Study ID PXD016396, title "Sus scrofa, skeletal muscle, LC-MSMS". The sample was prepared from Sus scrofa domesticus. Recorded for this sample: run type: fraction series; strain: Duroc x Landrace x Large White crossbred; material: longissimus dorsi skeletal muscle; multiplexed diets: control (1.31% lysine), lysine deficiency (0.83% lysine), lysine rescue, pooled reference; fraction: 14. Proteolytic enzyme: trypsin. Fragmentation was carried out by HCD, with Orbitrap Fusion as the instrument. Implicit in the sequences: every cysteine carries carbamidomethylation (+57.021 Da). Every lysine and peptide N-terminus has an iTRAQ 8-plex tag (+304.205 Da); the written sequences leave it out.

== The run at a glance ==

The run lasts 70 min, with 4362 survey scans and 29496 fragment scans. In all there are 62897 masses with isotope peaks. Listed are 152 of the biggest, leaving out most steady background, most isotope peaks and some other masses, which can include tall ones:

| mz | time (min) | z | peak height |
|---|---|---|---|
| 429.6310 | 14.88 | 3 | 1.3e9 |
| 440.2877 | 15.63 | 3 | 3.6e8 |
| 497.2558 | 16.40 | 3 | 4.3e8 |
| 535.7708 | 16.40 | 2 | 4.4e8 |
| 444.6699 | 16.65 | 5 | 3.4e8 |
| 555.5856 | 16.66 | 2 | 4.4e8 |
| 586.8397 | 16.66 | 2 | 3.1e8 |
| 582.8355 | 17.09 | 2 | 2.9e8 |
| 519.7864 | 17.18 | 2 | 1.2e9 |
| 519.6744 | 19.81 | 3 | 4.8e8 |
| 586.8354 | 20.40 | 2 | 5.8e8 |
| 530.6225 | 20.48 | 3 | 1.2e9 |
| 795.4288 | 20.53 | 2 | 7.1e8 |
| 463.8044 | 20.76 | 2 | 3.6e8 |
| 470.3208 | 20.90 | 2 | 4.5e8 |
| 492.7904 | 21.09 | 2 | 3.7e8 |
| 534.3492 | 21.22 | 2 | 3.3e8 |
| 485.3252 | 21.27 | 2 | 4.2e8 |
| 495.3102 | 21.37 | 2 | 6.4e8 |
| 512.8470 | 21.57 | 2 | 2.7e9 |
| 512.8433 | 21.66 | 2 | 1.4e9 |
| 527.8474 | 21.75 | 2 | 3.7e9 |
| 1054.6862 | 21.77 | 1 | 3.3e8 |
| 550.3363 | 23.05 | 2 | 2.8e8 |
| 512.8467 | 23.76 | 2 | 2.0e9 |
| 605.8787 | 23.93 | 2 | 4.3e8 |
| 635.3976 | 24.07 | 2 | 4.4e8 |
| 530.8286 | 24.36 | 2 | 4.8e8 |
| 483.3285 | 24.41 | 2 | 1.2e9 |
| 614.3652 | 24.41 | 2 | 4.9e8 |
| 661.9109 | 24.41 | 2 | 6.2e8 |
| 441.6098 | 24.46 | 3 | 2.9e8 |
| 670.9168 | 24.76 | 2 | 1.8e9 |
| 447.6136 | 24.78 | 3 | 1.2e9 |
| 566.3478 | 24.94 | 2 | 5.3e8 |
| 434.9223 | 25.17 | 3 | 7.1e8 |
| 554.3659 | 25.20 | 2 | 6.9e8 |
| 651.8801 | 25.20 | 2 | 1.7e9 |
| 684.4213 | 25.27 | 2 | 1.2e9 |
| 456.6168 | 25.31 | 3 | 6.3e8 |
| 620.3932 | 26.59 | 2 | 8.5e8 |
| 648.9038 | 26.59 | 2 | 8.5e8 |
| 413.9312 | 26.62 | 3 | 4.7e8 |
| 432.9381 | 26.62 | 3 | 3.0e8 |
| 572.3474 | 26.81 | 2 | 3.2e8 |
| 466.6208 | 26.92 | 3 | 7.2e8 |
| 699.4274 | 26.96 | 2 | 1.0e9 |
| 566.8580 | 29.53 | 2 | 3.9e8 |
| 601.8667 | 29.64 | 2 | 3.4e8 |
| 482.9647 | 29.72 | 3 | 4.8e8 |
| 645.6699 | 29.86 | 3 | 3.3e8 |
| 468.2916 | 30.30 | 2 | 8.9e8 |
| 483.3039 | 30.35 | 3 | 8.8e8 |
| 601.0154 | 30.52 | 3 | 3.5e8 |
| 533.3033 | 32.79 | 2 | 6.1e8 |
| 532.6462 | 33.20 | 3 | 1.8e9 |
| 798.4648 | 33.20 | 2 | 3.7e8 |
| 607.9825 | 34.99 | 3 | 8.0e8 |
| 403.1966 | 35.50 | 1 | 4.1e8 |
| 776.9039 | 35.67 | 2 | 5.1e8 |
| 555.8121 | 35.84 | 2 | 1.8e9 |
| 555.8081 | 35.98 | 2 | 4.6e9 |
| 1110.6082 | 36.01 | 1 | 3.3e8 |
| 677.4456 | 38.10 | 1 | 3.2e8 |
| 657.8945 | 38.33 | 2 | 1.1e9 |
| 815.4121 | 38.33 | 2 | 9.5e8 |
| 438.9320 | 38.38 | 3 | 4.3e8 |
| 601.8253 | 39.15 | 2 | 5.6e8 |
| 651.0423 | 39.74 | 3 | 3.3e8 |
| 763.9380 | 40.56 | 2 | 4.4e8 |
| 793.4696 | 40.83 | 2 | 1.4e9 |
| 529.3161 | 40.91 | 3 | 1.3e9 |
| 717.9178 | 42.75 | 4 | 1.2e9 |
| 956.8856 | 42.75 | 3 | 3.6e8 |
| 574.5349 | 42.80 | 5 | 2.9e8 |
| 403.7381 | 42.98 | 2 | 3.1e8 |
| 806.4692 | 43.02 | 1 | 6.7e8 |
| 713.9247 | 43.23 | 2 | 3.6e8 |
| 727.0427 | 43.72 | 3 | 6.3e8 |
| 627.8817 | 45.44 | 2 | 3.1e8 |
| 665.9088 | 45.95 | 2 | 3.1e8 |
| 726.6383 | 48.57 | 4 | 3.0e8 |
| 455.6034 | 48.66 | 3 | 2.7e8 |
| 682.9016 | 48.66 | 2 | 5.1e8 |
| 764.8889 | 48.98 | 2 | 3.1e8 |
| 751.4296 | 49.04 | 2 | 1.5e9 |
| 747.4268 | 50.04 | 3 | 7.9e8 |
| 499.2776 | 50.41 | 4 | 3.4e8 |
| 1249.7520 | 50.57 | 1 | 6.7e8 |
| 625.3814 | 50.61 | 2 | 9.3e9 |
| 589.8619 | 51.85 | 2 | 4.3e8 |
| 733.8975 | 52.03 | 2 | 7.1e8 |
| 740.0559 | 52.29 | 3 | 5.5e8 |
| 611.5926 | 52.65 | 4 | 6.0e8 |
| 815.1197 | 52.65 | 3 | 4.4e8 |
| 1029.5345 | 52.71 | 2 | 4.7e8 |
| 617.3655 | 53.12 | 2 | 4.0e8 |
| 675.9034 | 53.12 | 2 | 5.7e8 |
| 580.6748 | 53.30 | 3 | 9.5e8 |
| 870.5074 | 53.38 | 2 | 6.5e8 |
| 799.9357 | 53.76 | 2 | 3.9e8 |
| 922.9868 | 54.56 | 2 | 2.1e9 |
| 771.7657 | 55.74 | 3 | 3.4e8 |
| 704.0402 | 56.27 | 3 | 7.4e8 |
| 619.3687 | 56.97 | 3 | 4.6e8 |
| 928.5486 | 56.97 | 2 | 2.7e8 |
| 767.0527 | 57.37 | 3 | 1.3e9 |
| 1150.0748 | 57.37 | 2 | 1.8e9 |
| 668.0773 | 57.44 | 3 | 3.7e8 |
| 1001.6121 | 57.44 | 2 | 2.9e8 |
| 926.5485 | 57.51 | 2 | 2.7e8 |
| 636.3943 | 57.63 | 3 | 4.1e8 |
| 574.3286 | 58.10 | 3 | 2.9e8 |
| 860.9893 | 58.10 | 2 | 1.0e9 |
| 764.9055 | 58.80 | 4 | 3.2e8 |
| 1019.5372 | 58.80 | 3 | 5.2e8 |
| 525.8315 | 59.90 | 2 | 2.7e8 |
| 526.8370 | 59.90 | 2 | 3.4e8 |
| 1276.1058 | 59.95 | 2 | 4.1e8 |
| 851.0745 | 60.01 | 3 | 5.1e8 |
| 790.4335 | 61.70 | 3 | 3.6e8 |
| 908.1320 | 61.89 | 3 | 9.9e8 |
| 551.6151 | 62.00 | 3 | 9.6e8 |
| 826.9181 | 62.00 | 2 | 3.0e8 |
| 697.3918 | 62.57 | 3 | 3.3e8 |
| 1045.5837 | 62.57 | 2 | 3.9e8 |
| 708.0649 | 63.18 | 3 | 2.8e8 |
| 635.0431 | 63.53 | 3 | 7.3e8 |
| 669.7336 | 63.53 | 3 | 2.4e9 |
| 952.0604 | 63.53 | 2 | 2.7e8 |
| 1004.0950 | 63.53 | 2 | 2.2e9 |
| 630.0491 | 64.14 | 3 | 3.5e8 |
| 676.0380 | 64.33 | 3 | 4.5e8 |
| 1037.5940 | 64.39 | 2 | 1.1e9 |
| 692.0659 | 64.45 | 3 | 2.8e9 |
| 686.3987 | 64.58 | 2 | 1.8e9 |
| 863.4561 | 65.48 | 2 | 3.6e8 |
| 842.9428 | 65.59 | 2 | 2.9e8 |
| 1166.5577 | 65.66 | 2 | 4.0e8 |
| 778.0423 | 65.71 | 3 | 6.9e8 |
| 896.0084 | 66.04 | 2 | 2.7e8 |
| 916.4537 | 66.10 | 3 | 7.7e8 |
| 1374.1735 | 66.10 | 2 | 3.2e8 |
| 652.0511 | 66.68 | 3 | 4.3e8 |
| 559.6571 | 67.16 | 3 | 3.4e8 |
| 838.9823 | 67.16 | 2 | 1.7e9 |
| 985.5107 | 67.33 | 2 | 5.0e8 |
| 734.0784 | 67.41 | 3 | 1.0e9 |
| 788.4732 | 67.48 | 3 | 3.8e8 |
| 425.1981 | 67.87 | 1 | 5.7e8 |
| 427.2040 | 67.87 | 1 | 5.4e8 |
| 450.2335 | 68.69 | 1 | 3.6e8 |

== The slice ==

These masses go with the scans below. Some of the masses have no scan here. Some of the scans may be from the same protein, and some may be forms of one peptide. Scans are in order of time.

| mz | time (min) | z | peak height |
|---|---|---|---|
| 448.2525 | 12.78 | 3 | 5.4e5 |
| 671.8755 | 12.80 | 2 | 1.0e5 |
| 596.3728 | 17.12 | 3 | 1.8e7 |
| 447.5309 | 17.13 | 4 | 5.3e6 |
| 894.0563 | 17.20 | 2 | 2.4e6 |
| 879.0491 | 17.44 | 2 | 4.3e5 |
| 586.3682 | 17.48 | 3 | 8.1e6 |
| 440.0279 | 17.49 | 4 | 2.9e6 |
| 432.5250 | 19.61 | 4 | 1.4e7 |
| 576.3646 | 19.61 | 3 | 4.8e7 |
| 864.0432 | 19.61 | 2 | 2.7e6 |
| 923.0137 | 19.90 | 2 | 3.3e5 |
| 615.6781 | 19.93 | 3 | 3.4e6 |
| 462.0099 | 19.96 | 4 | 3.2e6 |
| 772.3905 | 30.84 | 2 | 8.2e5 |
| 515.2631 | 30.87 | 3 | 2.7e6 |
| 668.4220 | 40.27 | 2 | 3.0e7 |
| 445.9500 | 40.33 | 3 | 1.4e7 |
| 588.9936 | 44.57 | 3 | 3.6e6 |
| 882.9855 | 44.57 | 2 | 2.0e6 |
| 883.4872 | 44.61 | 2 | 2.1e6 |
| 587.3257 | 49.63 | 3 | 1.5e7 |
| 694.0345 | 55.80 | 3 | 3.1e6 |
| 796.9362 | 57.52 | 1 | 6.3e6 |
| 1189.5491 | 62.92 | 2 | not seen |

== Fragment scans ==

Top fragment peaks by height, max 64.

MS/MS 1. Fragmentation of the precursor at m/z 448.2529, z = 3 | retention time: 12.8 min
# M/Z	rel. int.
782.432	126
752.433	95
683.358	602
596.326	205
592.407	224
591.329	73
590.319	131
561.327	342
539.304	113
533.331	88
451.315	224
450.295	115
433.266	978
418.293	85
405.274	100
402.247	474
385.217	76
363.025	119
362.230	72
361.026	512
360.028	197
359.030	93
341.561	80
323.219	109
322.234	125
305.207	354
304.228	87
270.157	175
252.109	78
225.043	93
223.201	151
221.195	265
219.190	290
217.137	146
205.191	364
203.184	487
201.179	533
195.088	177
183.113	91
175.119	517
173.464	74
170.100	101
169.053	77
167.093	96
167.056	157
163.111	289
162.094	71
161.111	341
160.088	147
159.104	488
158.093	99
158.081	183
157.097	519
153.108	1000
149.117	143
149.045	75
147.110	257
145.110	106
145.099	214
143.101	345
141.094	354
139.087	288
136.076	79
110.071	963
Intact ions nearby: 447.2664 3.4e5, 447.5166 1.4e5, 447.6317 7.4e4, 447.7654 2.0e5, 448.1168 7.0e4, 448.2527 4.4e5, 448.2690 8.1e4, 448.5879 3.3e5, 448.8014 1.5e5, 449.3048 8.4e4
Sequences that fit:
1. QQVSGHGGLR	very strong, 99%
Source protein: NADH dehydrogenase [ubiquinone] 1 alpha subcomplex subunit 12 (A0A481D198)
Assigned peaks:
| m/z | ion |
|---|---|
| 110.071 | imm. H |
| 158.093 | y1-NH3 |
| 175.119 | y1 |
| 252.109 | int GHG |
| 270.157 | y5++ |
| 385.217 | y4-NH3 |
| 402.247 | y4 |
| 405.274 | a1 |
| 433.266 | b1 |
| 533.331 | a2 |
| 539.304 | y5 |
| 561.327 | b2 |
| 596.326 | y6 |
| 683.358 | y7 |
| 782.432 | y8 |

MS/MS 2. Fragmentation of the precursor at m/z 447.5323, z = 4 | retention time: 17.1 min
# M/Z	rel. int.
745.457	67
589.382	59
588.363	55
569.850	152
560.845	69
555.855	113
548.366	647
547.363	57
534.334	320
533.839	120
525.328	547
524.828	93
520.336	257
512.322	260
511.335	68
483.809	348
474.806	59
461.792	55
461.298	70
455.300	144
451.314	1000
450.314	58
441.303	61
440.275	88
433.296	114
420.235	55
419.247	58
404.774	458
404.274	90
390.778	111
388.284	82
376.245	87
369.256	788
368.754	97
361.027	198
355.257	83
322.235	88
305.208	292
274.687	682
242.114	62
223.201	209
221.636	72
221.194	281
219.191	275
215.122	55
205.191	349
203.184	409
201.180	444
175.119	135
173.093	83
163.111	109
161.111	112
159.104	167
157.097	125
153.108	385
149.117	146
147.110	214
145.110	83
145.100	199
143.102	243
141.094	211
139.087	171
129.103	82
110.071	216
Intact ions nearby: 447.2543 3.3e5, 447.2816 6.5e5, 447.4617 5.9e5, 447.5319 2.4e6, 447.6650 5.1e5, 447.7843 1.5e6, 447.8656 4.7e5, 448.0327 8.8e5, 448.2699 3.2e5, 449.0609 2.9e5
Sequences that fit:
1. KATGTATPK	very strong, 99%
Source protein: a variant or close relative of Histone H2B (H2BC9, A0A8D0R4J0)
Assigned peaks:
| m/z | ion |
|---|---|
| 173.093 | int AT |
| 274.687 | y2++ |
| 305.208 | cleaved tag |
| 369.256 | b1++ |
| 404.774 | b2++ |
| 451.314 | y1 |
| 455.300 | b3++ |
| 474.806 | b4-H2O++ |
| 483.809 | b4++ |
| 525.328 | b5-H2O++ |
| 534.334 | b5++ |
| 548.366 | y2 |
| 560.845 | b6-H2O++ |
| 569.850 | b6++ |

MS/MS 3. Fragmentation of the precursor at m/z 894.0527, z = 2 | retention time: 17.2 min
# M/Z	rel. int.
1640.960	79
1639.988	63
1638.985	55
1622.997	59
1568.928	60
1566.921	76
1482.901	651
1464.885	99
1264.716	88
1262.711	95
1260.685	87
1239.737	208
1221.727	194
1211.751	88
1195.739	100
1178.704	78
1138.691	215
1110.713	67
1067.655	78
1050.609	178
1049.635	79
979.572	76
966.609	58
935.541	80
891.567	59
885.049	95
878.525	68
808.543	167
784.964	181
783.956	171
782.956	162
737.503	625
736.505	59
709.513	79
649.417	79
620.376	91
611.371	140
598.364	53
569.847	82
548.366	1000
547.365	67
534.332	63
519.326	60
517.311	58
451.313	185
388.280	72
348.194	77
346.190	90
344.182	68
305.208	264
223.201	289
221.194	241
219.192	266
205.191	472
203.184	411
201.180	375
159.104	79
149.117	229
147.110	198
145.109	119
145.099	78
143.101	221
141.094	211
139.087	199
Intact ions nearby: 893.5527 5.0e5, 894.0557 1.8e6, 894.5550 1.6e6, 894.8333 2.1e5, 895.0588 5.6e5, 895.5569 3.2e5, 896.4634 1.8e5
Same neutral mass as scan 2, in a different charge state and at about the same time. Recurring here: that scan's b5++, b6++, y1 and y2.
Sequences that fit:
1. KATGTATPK	very strong, 99%
Source protein: a variant or close relative of Histone H2B (H2BC9, A0A8D0R4J0)
Assigned peaks:
| m/z | ion |
|---|---|
| 305.208 | cleaved tag |
| 451.313 | y1 |
| 534.332 | b5++ |
| 548.366 | y2 |
| 569.847 | b6++ |
| 611.371 | b7-H2O++ |
| 620.376 | b7++ |
| 649.417 | y3 |
| 709.513 | a1 |
| 737.503 | b1 |
| 808.543 | b2 |
| 878.525 | y6 |
| 885.049 | p-H2O++ |
| 891.567 | b3-H2O |
| 966.609 | b4 |
| 979.572 | y7 |
| 1049.635 | b5-H2O |
| 1050.609 | y8 |
| 1067.655 | b5 |
| 1138.691 | b6 |
| 1211.751 | a7 |
| 1221.727 | b7-H2O |
| 1239.737 | b7 |

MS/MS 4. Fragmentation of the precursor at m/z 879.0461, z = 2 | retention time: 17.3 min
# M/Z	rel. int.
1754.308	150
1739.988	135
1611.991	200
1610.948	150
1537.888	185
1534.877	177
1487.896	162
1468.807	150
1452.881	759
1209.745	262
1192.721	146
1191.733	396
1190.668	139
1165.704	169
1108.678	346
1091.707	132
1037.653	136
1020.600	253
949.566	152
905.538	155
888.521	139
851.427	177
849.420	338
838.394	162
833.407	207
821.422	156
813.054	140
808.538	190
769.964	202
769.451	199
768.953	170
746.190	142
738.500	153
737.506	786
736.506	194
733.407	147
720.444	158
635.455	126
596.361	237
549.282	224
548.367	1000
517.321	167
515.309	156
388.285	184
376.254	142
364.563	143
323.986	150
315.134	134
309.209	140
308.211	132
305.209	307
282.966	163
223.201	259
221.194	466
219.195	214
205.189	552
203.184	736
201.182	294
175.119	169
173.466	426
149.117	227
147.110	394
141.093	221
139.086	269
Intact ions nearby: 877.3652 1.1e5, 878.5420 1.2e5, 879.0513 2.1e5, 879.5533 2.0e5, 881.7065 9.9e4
Sequences that fit:
1. KATGAATPK	strong, 95%
Source protein: Histone H2B (H2BC9, A0A8D0R4J0)
Assigned peaks:
| m/z | ion |
|---|---|
| 305.209 | cleaved tag |
| 548.367 | y2 |
| 596.361 | b7-H2O++ |
| 720.444 | y4 |
| 737.506 | b1 |
| 808.538 | b2 |
| 949.566 | y7 |
| 1020.600 | y8 |
| 1037.653 | b5 |
| 1108.678 | b6 |
| 1191.733 | b7-H2O |
| 1192.721 | b7-NH3 |
| 1209.745 | b7 |

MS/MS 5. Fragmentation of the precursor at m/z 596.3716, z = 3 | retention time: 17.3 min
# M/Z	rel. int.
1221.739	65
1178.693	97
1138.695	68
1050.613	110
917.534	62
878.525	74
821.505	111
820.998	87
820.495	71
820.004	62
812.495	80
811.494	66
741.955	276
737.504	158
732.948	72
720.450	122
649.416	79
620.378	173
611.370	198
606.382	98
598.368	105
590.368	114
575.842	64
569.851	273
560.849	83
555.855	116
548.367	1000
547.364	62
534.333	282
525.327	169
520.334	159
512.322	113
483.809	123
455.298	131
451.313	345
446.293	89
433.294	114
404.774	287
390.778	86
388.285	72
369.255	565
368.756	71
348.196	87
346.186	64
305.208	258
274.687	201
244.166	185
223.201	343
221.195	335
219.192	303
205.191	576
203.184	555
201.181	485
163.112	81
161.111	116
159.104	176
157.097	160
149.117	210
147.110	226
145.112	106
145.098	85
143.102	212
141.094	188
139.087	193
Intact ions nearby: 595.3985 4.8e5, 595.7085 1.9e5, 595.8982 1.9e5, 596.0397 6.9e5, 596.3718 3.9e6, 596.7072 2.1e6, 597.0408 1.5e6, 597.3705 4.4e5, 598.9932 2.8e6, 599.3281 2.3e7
Same neutral mass as scan 3, at another charge and at about the same time. Shared peaks include scan 3's b6, b6++, b7++, y1, y2, y3, y6 and y8.
Sequences that fit:
1. KATGTATPK	very strong, 99%
Source protein: a variant or close relative of Histone H2B (H2BC9, A0A8D0R4J0)
Assigned peaks:
| m/z | ion |
|---|---|
| 274.687 | y2++ |
| 305.208 | cleaved tag |
| 369.255 | b1++ |
| 404.774 | b2++ |
| 446.293 | b3-H2O++ |
| 451.313 | y1 |
| 455.298 | b3++ |
| 483.809 | b4++ |
| 525.327 | b5-H2O++ |
| 534.333 | b5++ |
| 548.367 | y2 |
| 560.849 | b6-H2O++ |
| 569.851 | b6++ |
| 590.368 | p-H2O+++ |
| 611.370 | b7-H2O++ |
| 620.378 | b7++ |
| 649.416 | y3 |
| 720.450 | y4 |
| 737.504 | b1 |
| 821.505 | y5 |
| 878.525 | y6 |
| 1050.613 | y8 |
| 1138.695 | b6 |
| 1221.739 | b7-H2O |

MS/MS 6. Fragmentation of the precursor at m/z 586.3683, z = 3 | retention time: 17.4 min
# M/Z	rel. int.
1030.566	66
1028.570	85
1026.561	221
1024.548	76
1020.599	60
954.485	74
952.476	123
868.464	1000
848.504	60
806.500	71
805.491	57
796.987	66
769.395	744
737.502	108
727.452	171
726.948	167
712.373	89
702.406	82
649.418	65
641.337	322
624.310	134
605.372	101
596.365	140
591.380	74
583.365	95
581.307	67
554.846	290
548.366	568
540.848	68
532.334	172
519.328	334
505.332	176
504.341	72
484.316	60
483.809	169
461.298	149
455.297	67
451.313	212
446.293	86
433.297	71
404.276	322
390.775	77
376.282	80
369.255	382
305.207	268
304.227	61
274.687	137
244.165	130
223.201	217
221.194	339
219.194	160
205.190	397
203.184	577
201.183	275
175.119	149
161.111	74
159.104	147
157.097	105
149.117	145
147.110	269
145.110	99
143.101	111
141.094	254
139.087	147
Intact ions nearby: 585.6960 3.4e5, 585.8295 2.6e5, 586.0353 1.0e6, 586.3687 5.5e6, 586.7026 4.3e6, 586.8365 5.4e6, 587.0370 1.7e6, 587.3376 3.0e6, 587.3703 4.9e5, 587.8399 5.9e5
Same neutral mass as scan 4, at another charge and at about the same time. Recurring here: that scan's b1, y2 and y8.
Sequences that fit:
1. KATGAATPK	very strong, 99%
Source protein: Histone H2B (H2BC9, A0A8D0R4J0)
Assigned peaks:
| m/z | ion |
|---|---|
| 274.687 | y2++ |
| 305.207 | cleaved tag |
| 369.255 | b1++ |
| 446.293 | b3-H2O++ |
| 451.313 | y1 |
| 455.297 | b3++ |
| 483.809 | b4++ |
| 519.328 | b5++ |
| 548.366 | y2 |
| 554.846 | b6++ |
| 596.365 | b7-H2O++ |
| 605.372 | b7++ |
| 649.418 | y3 |
| 737.502 | b1 |
| 848.504 | y6 |
| 1020.599 | y8 |

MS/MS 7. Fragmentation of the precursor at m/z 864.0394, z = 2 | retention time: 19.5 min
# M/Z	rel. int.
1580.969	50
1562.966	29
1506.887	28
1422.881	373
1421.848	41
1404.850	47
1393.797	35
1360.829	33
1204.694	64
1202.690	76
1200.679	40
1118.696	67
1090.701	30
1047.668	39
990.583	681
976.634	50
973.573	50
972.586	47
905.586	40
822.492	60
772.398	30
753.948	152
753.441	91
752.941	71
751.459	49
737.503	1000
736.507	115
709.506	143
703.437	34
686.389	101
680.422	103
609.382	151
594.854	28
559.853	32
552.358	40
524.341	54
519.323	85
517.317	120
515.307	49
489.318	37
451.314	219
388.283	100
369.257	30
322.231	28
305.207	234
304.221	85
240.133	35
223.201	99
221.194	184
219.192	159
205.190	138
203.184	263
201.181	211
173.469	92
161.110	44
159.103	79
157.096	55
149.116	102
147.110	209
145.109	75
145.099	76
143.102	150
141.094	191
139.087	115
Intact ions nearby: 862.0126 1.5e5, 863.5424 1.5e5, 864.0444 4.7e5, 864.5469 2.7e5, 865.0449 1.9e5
Sequences that fit:
1. KPAAAAGTK	strong, 90%
Source protein: Histone H2B (H2BC9, A0A8D0R4J0)
Assigned peaks:
| m/z | ion |
|---|---|
| 240.133 | int PAA |
| 305.207 | cleaved tag |
| 451.314 | y1 |
| 524.341 | b5++ |
| 552.358 | y2 |
| 559.853 | b6++ |
| 609.382 | y3 |
| 680.422 | y4 |
| 709.506 | a1 |
| 737.503 | b1 |
| 751.459 | y5 |
| 822.492 | y6 |
| 905.586 | b3 |
| 972.586 | y8-H2O |
| 973.573 | y8-NH3 |
| 976.634 | b4 |
| 990.583 | y8 |
| 1047.668 | b5 |
| 1118.696 | b6 |

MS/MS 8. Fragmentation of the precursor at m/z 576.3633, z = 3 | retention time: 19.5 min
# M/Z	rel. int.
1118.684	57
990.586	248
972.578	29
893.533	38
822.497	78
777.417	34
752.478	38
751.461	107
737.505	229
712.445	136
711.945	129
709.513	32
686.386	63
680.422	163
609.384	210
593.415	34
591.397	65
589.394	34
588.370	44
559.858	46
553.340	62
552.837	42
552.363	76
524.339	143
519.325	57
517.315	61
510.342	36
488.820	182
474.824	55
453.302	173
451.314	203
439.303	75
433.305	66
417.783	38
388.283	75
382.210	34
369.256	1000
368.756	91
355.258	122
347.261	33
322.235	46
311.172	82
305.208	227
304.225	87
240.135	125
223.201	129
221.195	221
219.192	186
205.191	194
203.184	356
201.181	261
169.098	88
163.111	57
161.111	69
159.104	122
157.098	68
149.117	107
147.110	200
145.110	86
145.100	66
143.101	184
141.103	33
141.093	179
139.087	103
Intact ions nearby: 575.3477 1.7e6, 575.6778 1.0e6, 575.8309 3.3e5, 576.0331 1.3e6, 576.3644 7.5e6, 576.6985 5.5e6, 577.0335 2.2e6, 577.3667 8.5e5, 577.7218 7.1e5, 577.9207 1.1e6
The same neutral mass as scan 7, in a different charge state and at about the same time. Shared peaks include that scan's b6++, y1, y2, y3, y4, y5, y6 and y8.
Sequences that fit:
1. KPAAAAGTK	very strong, 99%
Source protein: Histone H2B (H2BC9, A0A8D0R4J0)
Assigned peaks:
| m/z | ion |
|---|---|
| 240.135 | int PAA |
| 305.208 | cleaved tag |
| 311.172 | int PAAA |
| 369.256 | b1++ |
| 382.210 | int PAAAA |
| 417.783 | b2++ |
| 433.305 | y1-H2O |
| 451.314 | y1 |
| 453.302 | b3++ |
| 488.820 | b4++ |
| 524.339 | b5++ |
| 552.363 | y2 |
| 559.858 | b6++ |
| 588.370 | b7++ |
| 609.384 | y3 |
| 680.422 | y4 |
| 709.513 | a1 |
| 737.505 | b1 |
| 751.461 | y5 |
| 822.497 | y6 |
| 893.533 | y7 |
| 972.578 | y8-H2O |
| 990.586 | y8 |

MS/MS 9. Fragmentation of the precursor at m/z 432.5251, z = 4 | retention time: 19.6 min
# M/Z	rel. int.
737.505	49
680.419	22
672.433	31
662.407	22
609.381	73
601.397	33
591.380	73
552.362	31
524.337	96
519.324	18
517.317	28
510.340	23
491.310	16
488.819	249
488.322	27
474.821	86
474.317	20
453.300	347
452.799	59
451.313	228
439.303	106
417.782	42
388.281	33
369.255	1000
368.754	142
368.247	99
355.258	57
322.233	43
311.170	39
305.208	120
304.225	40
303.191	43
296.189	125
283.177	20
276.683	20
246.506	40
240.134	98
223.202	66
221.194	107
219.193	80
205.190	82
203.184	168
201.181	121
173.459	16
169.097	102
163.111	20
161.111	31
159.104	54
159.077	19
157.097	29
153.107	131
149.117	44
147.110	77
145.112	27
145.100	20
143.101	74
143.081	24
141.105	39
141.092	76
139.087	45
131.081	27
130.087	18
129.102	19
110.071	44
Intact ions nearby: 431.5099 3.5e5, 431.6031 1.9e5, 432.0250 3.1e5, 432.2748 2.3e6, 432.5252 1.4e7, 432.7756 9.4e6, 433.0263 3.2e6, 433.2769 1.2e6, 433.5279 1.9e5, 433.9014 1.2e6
Same neutral mass as scan 8, in a different charge state and at about the same time. The peaks in common include scan 8's b2++, b3++, b4++, b5++, y1, y2, y3 and y4.
Sequences that fit:
1. KPAAAAGTK	very strong, 99%
Source protein: Histone H2B (H2BC9, A0A8D0R4J0)
Assigned peaks:
| m/z | ion |
|---|---|
| 131.081 | int GT-CO |
| 143.081 | int AA |
| 159.077 | int GT |
| 169.097 | int PA |
| 276.683 | y2++ |
| 296.189 | y3-H2O++ |
| 305.208 | cleaved tag |
| 311.170 | int PAAA |
| 369.255 | b1++ |
| 417.782 | b2++ |
| 451.313 | y1 |
| 453.300 | b3++ |
| 488.819 | b4++ |
| 524.337 | b5++ |
| 552.362 | y2 |
| 609.381 | y3 |
| 662.407 | y4-H2O |
| 680.419 | y4 |
| 737.505 | b1 |

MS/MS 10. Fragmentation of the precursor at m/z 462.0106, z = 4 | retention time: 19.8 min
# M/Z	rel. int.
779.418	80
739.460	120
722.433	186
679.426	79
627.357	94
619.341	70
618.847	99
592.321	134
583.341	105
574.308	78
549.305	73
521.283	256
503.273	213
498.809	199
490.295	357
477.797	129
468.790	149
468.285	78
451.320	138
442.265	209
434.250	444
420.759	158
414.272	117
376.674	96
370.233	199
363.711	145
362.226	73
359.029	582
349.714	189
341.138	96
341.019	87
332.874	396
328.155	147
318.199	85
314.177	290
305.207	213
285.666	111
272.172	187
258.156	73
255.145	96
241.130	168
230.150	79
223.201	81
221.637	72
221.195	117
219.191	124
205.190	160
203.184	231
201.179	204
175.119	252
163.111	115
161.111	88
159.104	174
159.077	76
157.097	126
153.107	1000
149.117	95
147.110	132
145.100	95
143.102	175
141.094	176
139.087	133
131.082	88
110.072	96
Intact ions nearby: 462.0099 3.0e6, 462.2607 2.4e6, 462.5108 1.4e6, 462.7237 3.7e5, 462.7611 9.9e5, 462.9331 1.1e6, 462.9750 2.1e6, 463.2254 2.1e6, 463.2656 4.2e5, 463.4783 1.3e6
Sequences that fit:
1. ESAAADTRPTIRPR	very strong, 99%
Source protein: NADH dehydrogenase [ubiquinone] iron-sulfur protein 3, mitochondrial (A0A8D0PQH6)
Assigned peaks:
| m/z | ion |
|---|---|
| 175.119 | y1 |
| 255.145 | y2-NH3 |
| 272.172 | y2 |
| 332.874 | y8+++ |
| 370.233 | y6++ |
| 434.250 | b1 |
| 490.295 | y8-NH3++ |
| 498.809 | y8++ |
| 503.273 | b2-H2O |
| 521.283 | b2 |
| 574.308 | b3-H2O |
| 592.321 | b3 |
| 618.847 | y11-NH3++ |
| 627.357 | y11++ |
| 722.433 | y6-NH3 |
| 739.460 | y6 |

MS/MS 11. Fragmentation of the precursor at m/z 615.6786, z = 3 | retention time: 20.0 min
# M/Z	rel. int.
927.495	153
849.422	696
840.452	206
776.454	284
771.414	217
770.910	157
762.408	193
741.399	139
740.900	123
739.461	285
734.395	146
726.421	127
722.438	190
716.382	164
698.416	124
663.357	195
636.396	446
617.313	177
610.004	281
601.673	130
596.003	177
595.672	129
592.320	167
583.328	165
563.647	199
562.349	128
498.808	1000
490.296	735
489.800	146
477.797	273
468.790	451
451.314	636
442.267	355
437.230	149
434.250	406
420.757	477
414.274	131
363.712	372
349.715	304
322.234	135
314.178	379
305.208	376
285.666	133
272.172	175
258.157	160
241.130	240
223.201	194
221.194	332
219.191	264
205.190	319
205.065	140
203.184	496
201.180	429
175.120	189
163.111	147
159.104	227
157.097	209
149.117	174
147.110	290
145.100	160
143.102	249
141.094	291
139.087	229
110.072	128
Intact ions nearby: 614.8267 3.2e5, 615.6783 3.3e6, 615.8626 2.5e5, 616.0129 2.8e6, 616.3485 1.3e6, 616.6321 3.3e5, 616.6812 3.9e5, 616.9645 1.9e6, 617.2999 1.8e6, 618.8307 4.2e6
Same neutral mass as scan 10, in a different charge state and at about the same time. The peaks in common include scan 10's b1, b3, y1, y2, y6 and y8++.
Sequences that fit:
1. ESAAADTRPTIRPR	very strong, 99%
Source protein: NADH dehydrogenase [ubiquinone] iron-sulfur protein 3, mitochondrial (A0A8D0PQH6)
Assigned peaks:
| m/z | ion |
|---|---|
| 175.120 | y1 |
| 272.172 | y2 |
| 434.250 | b1 |
| 489.800 | y8-H2O++ |
| 490.296 | y8-NH3++ |
| 498.808 | y8++ |
| 583.328 | y10-NH3++ |
| 592.320 | b3 |
| 610.004 | p-NH3+++ |
| 663.357 | b4 |
| 716.382 | b5-H2O |
| 722.438 | y6-NH3 |
| 734.395 | b5 |
| 739.461 | y6 |
| 849.422 | b6 |

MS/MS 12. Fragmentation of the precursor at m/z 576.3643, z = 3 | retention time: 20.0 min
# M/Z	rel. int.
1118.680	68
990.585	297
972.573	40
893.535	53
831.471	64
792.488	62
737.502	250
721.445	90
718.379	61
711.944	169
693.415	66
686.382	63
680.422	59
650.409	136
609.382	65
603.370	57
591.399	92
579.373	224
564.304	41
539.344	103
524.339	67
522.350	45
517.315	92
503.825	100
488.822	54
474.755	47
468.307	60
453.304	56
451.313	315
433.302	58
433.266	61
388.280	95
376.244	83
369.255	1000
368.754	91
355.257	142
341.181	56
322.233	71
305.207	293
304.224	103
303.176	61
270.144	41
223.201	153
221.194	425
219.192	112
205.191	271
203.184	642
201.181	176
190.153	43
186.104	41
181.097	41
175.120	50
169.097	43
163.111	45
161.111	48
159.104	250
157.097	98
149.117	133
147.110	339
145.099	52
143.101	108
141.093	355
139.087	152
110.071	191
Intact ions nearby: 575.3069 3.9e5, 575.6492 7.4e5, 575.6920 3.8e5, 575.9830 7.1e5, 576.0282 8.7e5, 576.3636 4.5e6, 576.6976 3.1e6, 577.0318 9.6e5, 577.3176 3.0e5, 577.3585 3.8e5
The same neutral mass as scan 9, at another charge and at about the same time. Recurring here: that scan's b1, b1++, b3++, b4++, b5++, y1, y3 and y4.
Sequences that fit:
1. KPAAAAGTK	very strong, 99%
Source protein: Histone H2B (H2BC9, A0A8D0R4J0)
Assigned peaks:
| m/z | ion |
|---|---|
| 369.255 | b1++ |
| 433.302 | y1-H2O |
| 451.313 | y1 |
| 453.304 | b3++ |
| 488.822 | b4++ |
| 524.339 | b5++ |
| 579.373 | b7-H2O++ |
| 609.382 | y3 |
| 680.422 | y4 |
| 737.502 | b1 |
| 893.535 | y7 |
| 972.573 | y8-H2O |
| 990.585 | y8 |

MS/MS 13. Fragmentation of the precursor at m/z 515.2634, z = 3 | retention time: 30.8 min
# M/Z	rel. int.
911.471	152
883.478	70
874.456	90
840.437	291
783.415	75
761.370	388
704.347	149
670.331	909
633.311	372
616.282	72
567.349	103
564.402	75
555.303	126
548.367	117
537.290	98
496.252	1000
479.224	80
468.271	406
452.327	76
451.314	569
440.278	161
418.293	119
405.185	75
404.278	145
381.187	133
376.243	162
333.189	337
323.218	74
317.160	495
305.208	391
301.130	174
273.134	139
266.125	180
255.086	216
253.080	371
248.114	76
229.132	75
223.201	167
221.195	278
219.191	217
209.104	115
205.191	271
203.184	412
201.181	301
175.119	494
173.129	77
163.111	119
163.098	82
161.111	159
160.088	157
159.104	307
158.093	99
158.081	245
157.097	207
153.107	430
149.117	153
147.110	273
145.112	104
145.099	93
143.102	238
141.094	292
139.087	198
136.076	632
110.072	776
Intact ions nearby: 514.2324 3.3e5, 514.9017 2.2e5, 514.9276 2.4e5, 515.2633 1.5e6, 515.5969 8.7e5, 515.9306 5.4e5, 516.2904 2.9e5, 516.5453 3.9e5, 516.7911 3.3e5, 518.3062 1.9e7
Sequences that fit:
1. YSDLGAHYSAR	very strong, 99%
Source protein: NADH dehydrogenase [ubiquinone] 1 beta subcomplex subunit 10 (A0A8D0R7A9)
Assigned peaks:
| m/z | ion |
|---|---|
| 110.072 | imm. H |
| 136.076 | imm. Y |
| 158.093 | y1-NH3 |
| 175.119 | y1 |
| 209.104 | int AH |
| 229.132 | y2-NH3 |
| 266.125 | int GAH |
| 273.134 | int HY-CO |
| 301.130 | int HY |
| 317.160 | y5++ |
| 333.189 | y3 |
| 381.187 | y7++ |
| 440.278 | a1 |
| 468.271 | b1 |
| 479.224 | y4-NH3 |
| 496.252 | y4 |
| 537.290 | b2-H2O |
| 555.303 | b2 |
| 616.282 | y5-NH3 |
| 633.311 | y5 |
| 670.331 | b3 |
| 704.347 | y6 |
| 761.370 | y7 |
| 783.415 | b4 |
| 840.437 | b5 |
| 874.456 | y8 |
| 883.478 | a6 |
| 911.471 | b6 |

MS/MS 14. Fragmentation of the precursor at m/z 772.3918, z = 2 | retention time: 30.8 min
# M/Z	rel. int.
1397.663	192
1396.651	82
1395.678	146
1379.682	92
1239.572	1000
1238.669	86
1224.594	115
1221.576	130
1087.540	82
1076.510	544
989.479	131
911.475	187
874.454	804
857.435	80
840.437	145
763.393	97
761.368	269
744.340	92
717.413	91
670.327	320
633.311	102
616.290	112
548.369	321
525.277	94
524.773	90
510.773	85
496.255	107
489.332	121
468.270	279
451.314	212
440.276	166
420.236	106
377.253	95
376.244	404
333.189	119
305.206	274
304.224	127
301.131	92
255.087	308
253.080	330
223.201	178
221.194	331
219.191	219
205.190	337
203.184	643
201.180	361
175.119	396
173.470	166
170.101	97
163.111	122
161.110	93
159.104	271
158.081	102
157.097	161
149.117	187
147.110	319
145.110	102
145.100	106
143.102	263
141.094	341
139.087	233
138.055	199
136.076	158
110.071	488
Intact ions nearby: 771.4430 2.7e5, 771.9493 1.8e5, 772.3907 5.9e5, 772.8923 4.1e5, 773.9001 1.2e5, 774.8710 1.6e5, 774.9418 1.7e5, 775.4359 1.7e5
Same neutral mass as scan 13, in a different charge state and at about the same time. The peaks in common include that scan's b5, b6, y1, y3, y4, y5, y7 and y8.
Sequences that fit:
1. YSDLGAHYSAR	very strong, 99%
Source protein: NADH dehydrogenase [ubiquinone] 1 beta subcomplex subunit 10 (A0A8D0R7A9)
Assigned peaks:
| m/z | ion |
|---|---|
| 110.071 | imm. H |
| 136.076 | imm. Y |
| 175.119 | y1 |
| 333.189 | y3 |
| 440.276 | a1 |
| 468.270 | b1 |
| 496.255 | y4 |
| 524.773 | b7++ |
| 525.277 | b7++ iso1 |
| 616.290 | y5-NH3 |
| 633.311 | y5 |
| 670.327 | b3 |
| 744.340 | y7-NH3 |
| 761.368 | y7 |
| 763.393 | p-H2O++ |
| 840.437 | b5 |
| 857.435 | y8-NH3 |
| 874.454 | y8 |
| 911.475 | b6 |
| 989.479 | y9 |
| 1076.510 | y10 |

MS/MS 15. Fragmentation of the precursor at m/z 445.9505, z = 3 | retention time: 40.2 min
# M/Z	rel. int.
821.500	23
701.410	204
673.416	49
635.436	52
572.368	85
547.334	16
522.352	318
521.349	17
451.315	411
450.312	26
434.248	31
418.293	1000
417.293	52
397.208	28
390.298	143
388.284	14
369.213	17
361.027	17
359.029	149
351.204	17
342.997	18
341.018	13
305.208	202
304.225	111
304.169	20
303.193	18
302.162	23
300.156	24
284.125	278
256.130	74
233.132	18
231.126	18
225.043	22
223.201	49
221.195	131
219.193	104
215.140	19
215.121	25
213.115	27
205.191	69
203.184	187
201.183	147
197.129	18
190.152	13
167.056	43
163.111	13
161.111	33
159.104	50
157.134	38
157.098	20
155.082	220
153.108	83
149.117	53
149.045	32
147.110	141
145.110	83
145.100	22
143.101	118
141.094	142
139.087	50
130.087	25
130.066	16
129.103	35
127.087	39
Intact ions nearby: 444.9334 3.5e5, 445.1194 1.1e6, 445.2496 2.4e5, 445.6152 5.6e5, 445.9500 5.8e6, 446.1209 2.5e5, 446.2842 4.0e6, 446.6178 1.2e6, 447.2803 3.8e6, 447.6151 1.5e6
Sequences that fit:
1. LPGELAK	very strong, 99%
Source protein: Histone H2B (H2BC9, A0A8D0R4J0)
Assigned peaks:
| m/z | ion |
|---|---|
| 127.087 | int PG-CO |
| 155.082 | int PG |
| 284.125 | int PGE |
| 300.156 | int GEL |
| 390.298 | a1 |
| 397.208 | int PGEL |
| 418.293 | b1 |
| 451.315 | y1 |
| 522.352 | y2 |
| 572.368 | b3 |
| 635.436 | y3 |
| 673.416 | a4 |
| 701.410 | b4 |
| 821.500 | y5 |

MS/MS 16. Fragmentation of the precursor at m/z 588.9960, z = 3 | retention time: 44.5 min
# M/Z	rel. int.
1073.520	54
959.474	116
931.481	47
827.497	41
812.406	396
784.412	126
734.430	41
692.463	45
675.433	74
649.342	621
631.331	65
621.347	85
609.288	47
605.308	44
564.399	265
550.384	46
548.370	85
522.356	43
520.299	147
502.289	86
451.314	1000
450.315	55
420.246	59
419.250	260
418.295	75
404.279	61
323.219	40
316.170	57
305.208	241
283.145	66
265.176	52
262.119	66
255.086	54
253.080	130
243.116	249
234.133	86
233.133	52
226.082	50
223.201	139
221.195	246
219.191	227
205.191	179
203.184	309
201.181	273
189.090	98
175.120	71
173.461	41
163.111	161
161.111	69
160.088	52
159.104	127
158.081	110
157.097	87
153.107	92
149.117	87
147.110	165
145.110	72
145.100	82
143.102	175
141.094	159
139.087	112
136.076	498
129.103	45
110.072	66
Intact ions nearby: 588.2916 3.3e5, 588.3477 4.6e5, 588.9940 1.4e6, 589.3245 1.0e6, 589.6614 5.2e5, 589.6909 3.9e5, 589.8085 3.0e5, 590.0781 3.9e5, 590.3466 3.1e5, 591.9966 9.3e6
Sequences that fit:
1. NTEYFNQLK	very strong, 98%
Source protein: 5'-nucleotidase (NT5C3A, A0A8D1KHS5)
Assigned peaks:
| m/z | ion |
|---|---|
| 136.076 | imm. Y |
| 262.119 | int FN |
| 419.250 | b1 |
| 451.314 | y1 |
| 502.289 | b2-H2O |
| 520.299 | b2 |
| 564.399 | y2 |
| 621.347 | a3 |
| 631.331 | b3-H2O |
| 649.342 | b3 |
| 675.433 | y3-NH3 |
| 692.463 | y3 |
| 784.412 | a4 |
| 812.406 | b4 |
| 931.481 | a5 |
| 959.474 | b5 |
| 1073.520 | b6 |

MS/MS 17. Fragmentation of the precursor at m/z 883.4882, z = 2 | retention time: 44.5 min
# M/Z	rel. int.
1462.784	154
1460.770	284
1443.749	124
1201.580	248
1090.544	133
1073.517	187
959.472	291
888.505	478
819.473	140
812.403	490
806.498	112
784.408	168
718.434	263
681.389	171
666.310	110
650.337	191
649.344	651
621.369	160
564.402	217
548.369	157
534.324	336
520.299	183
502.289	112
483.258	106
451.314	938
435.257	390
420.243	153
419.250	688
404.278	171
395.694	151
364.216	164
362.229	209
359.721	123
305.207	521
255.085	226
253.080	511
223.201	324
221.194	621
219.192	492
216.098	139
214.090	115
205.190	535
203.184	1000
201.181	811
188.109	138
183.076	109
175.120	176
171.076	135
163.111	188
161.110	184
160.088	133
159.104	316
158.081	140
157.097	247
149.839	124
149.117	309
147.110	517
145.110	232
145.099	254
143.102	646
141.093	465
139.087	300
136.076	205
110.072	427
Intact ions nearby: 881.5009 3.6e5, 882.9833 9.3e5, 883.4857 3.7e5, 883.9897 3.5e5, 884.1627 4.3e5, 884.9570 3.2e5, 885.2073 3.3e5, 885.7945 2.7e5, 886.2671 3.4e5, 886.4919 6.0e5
Sequences that fit:
1. NTEYFNQLK with an M+1 precursor	very strong, 99%
Source protein: 5'-nucleotidase (NT5C3A, A0A8D1KHS5)
Assigned peaks:
| m/z | ion |
|---|---|
| 136.076 | imm. Y |
| 419.250 | b1 |
| 451.314 | y1 |
| 502.289 | b2-H2O |
| 520.299 | b2 |
| 564.402 | y2 |
| 649.344 | b3 |
| 784.408 | a4 |
| 806.498 | y4 |
| 812.403 | b4 |
| 959.472 | b5 |
| 1073.517 | b6 |
| 1201.580 | b7 |

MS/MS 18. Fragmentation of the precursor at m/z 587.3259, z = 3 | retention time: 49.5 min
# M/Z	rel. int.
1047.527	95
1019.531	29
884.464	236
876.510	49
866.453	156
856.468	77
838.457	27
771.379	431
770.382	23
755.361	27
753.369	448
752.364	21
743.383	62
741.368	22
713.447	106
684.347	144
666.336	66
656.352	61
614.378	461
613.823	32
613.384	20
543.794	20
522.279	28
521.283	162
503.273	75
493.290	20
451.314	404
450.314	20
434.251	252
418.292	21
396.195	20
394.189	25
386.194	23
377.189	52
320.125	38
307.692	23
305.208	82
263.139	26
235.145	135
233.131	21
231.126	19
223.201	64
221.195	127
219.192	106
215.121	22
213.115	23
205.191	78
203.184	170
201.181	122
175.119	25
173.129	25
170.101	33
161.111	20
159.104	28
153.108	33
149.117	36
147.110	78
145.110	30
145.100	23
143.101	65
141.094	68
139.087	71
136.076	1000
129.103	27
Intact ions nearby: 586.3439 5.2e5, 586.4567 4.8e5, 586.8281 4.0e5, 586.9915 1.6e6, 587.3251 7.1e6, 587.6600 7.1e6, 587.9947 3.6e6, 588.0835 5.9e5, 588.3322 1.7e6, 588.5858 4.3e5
Sequences that fit:
1. ESYSIYVYK	very strong, 99%
Source protein: a variant or close relative of Histone H2B (H2BC9, A0A8D0R4J0)
Assigned peaks:
| m/z | ion |
|---|---|
| 136.076 | imm. Y |
| 235.145 | int YV-CO |
| 263.139 | int YV |
| 307.692 | y2++ |
| 434.251 | b1 |
| 451.314 | y1 |
| 493.290 | a2 |
| 503.273 | b2-H2O |
| 521.283 | b2 |
| 614.378 | y2 |
| 656.352 | a3 |
| 666.336 | b3-H2O |
| 684.347 | b3 |
| 713.447 | y3 |
| 743.383 | a4 |
| 753.369 | b4-H2O |
| 771.379 | b4 |
| 856.468 | a5 |
| 866.453 | b5-H2O |
| 876.510 | y4 |
| 884.464 | b5 |
| 1019.531 | a6 |
| 1047.527 | b6 |

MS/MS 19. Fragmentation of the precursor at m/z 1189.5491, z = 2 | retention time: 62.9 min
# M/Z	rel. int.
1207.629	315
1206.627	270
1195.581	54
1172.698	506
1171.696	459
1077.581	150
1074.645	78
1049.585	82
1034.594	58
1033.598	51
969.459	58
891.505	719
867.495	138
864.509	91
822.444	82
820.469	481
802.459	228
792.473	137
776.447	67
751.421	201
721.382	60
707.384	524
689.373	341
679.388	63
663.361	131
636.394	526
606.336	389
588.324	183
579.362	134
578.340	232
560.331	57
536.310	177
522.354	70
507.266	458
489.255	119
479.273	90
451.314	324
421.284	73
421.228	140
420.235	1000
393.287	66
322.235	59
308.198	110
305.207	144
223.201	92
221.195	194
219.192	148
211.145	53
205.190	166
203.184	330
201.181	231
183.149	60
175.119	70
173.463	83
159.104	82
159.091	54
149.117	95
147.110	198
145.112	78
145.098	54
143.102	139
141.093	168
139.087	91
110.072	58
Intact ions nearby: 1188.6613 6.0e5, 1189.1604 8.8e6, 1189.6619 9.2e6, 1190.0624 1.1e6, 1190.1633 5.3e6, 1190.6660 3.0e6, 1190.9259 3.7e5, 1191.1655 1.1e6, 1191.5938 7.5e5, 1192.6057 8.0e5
Sequences that fit:
1. DTFWDVDGSMVPPEWHR	weak, 60%
Source protein: NADH dehydrogenase [ubiquinone] 1 alpha subcomplex subunit 12 (A0A481D198), if the peptide is right
Assigned peaks:
| m/z | ion |
|---|---|
| 110.072 | imm. H |
| 159.091 | imm. W |
| 175.119 | y1 |
| 420.235 | b1 |
| 969.459 | b5 |
| 1195.581 | y10 |

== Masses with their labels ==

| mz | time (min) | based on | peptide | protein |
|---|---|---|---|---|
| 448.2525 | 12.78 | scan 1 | QQVSGHGGLR | NADH dehydrogenase [ubiquinone] 1 alpha subcomplex subunit 12 (A0A481D198) |
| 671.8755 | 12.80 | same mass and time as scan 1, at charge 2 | QQVSGHGGLR | NADH dehydrogenase [ubiquinone] 1 alpha subcomplex subunit 12 (A0A481D198) |
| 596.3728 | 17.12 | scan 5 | KATGTATPK | a variant or close relative of H2BC9 |
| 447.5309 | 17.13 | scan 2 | KATGTATPK | a variant or close relative of H2BC9 |
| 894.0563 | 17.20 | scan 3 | KATGTATPK | a variant or close relative of H2BC9 |
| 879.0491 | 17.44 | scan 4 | KATGAATPK | H2BC9 |
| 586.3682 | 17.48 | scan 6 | KATGAATPK | H2BC9 |
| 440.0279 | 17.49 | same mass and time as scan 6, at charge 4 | KATGAATPK | H2BC9 |
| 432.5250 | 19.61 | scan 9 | KPAAAAGTK | H2BC9 |
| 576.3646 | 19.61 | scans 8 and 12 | KPAAAAGTK | H2BC9 |
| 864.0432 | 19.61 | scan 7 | KPAAAAGTK | H2BC9 |
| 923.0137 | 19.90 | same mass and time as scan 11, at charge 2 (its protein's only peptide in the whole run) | ESAAADTRPTIRPR | NADH dehydrogenase [ubiquinone] iron-sulfur protein 3, mitochondrial (A0A8D0PQH6) (rests on one peptide) |
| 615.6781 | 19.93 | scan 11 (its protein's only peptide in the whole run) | ESAAADTRPTIRPR | NADH dehydrogenase [ubiquinone] iron-sulfur protein 3, mitochondrial (A0A8D0PQH6) (rests on one peptide) |
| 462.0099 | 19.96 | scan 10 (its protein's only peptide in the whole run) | ESAAADTRPTIRPR | NADH dehydrogenase [ubiquinone] iron-sulfur protein 3, mitochondrial (A0A8D0PQH6) (rests on one peptide) |
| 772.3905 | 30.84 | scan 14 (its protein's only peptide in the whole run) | YSDLGAHYSAR | NADH dehydrogenase [ubiquinone] 1 beta subcomplex subunit 10 (A0A8D0R7A9) (rests on one peptide) |
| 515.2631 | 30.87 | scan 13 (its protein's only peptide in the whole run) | YSDLGAHYSAR | NADH dehydrogenase [ubiquinone] 1 beta subcomplex subunit 10 (A0A8D0R7A9) (rests on one peptide) |
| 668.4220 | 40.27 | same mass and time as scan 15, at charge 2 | LPGELAK | H2BC9 |
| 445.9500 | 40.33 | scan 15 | LPGELAK | H2BC9 |
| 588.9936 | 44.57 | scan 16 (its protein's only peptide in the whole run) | NTEYFNQLK | NT5C3A (rests on one peptide) |
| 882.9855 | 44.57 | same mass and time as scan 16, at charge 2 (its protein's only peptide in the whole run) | NTEYFNQLK | NT5C3A (rests on one peptide) |
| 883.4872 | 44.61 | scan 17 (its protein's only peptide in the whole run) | NTEYFNQLK with an M+1 precursor | NT5C3A (rests on one peptide) |
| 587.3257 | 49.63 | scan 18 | ESYSIYVYK | a variant or close relative of H2BC9 |
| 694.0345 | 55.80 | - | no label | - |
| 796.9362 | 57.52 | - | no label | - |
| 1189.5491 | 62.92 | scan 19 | DTFWDVDGSMVPPEWHR (uncertain) | NADH dehydrogenase [ubiquinone] 1 alpha subcomplex subunit 12 (A0A481D198), if the peptide is right |

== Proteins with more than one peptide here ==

- Scans 2, 3, 4, 5, 6, 7, 8, 9, 12, 15 and 18: 5 peptides of Histone H2B (H2BC9, A0A8D0R4J0) or of its close relatives.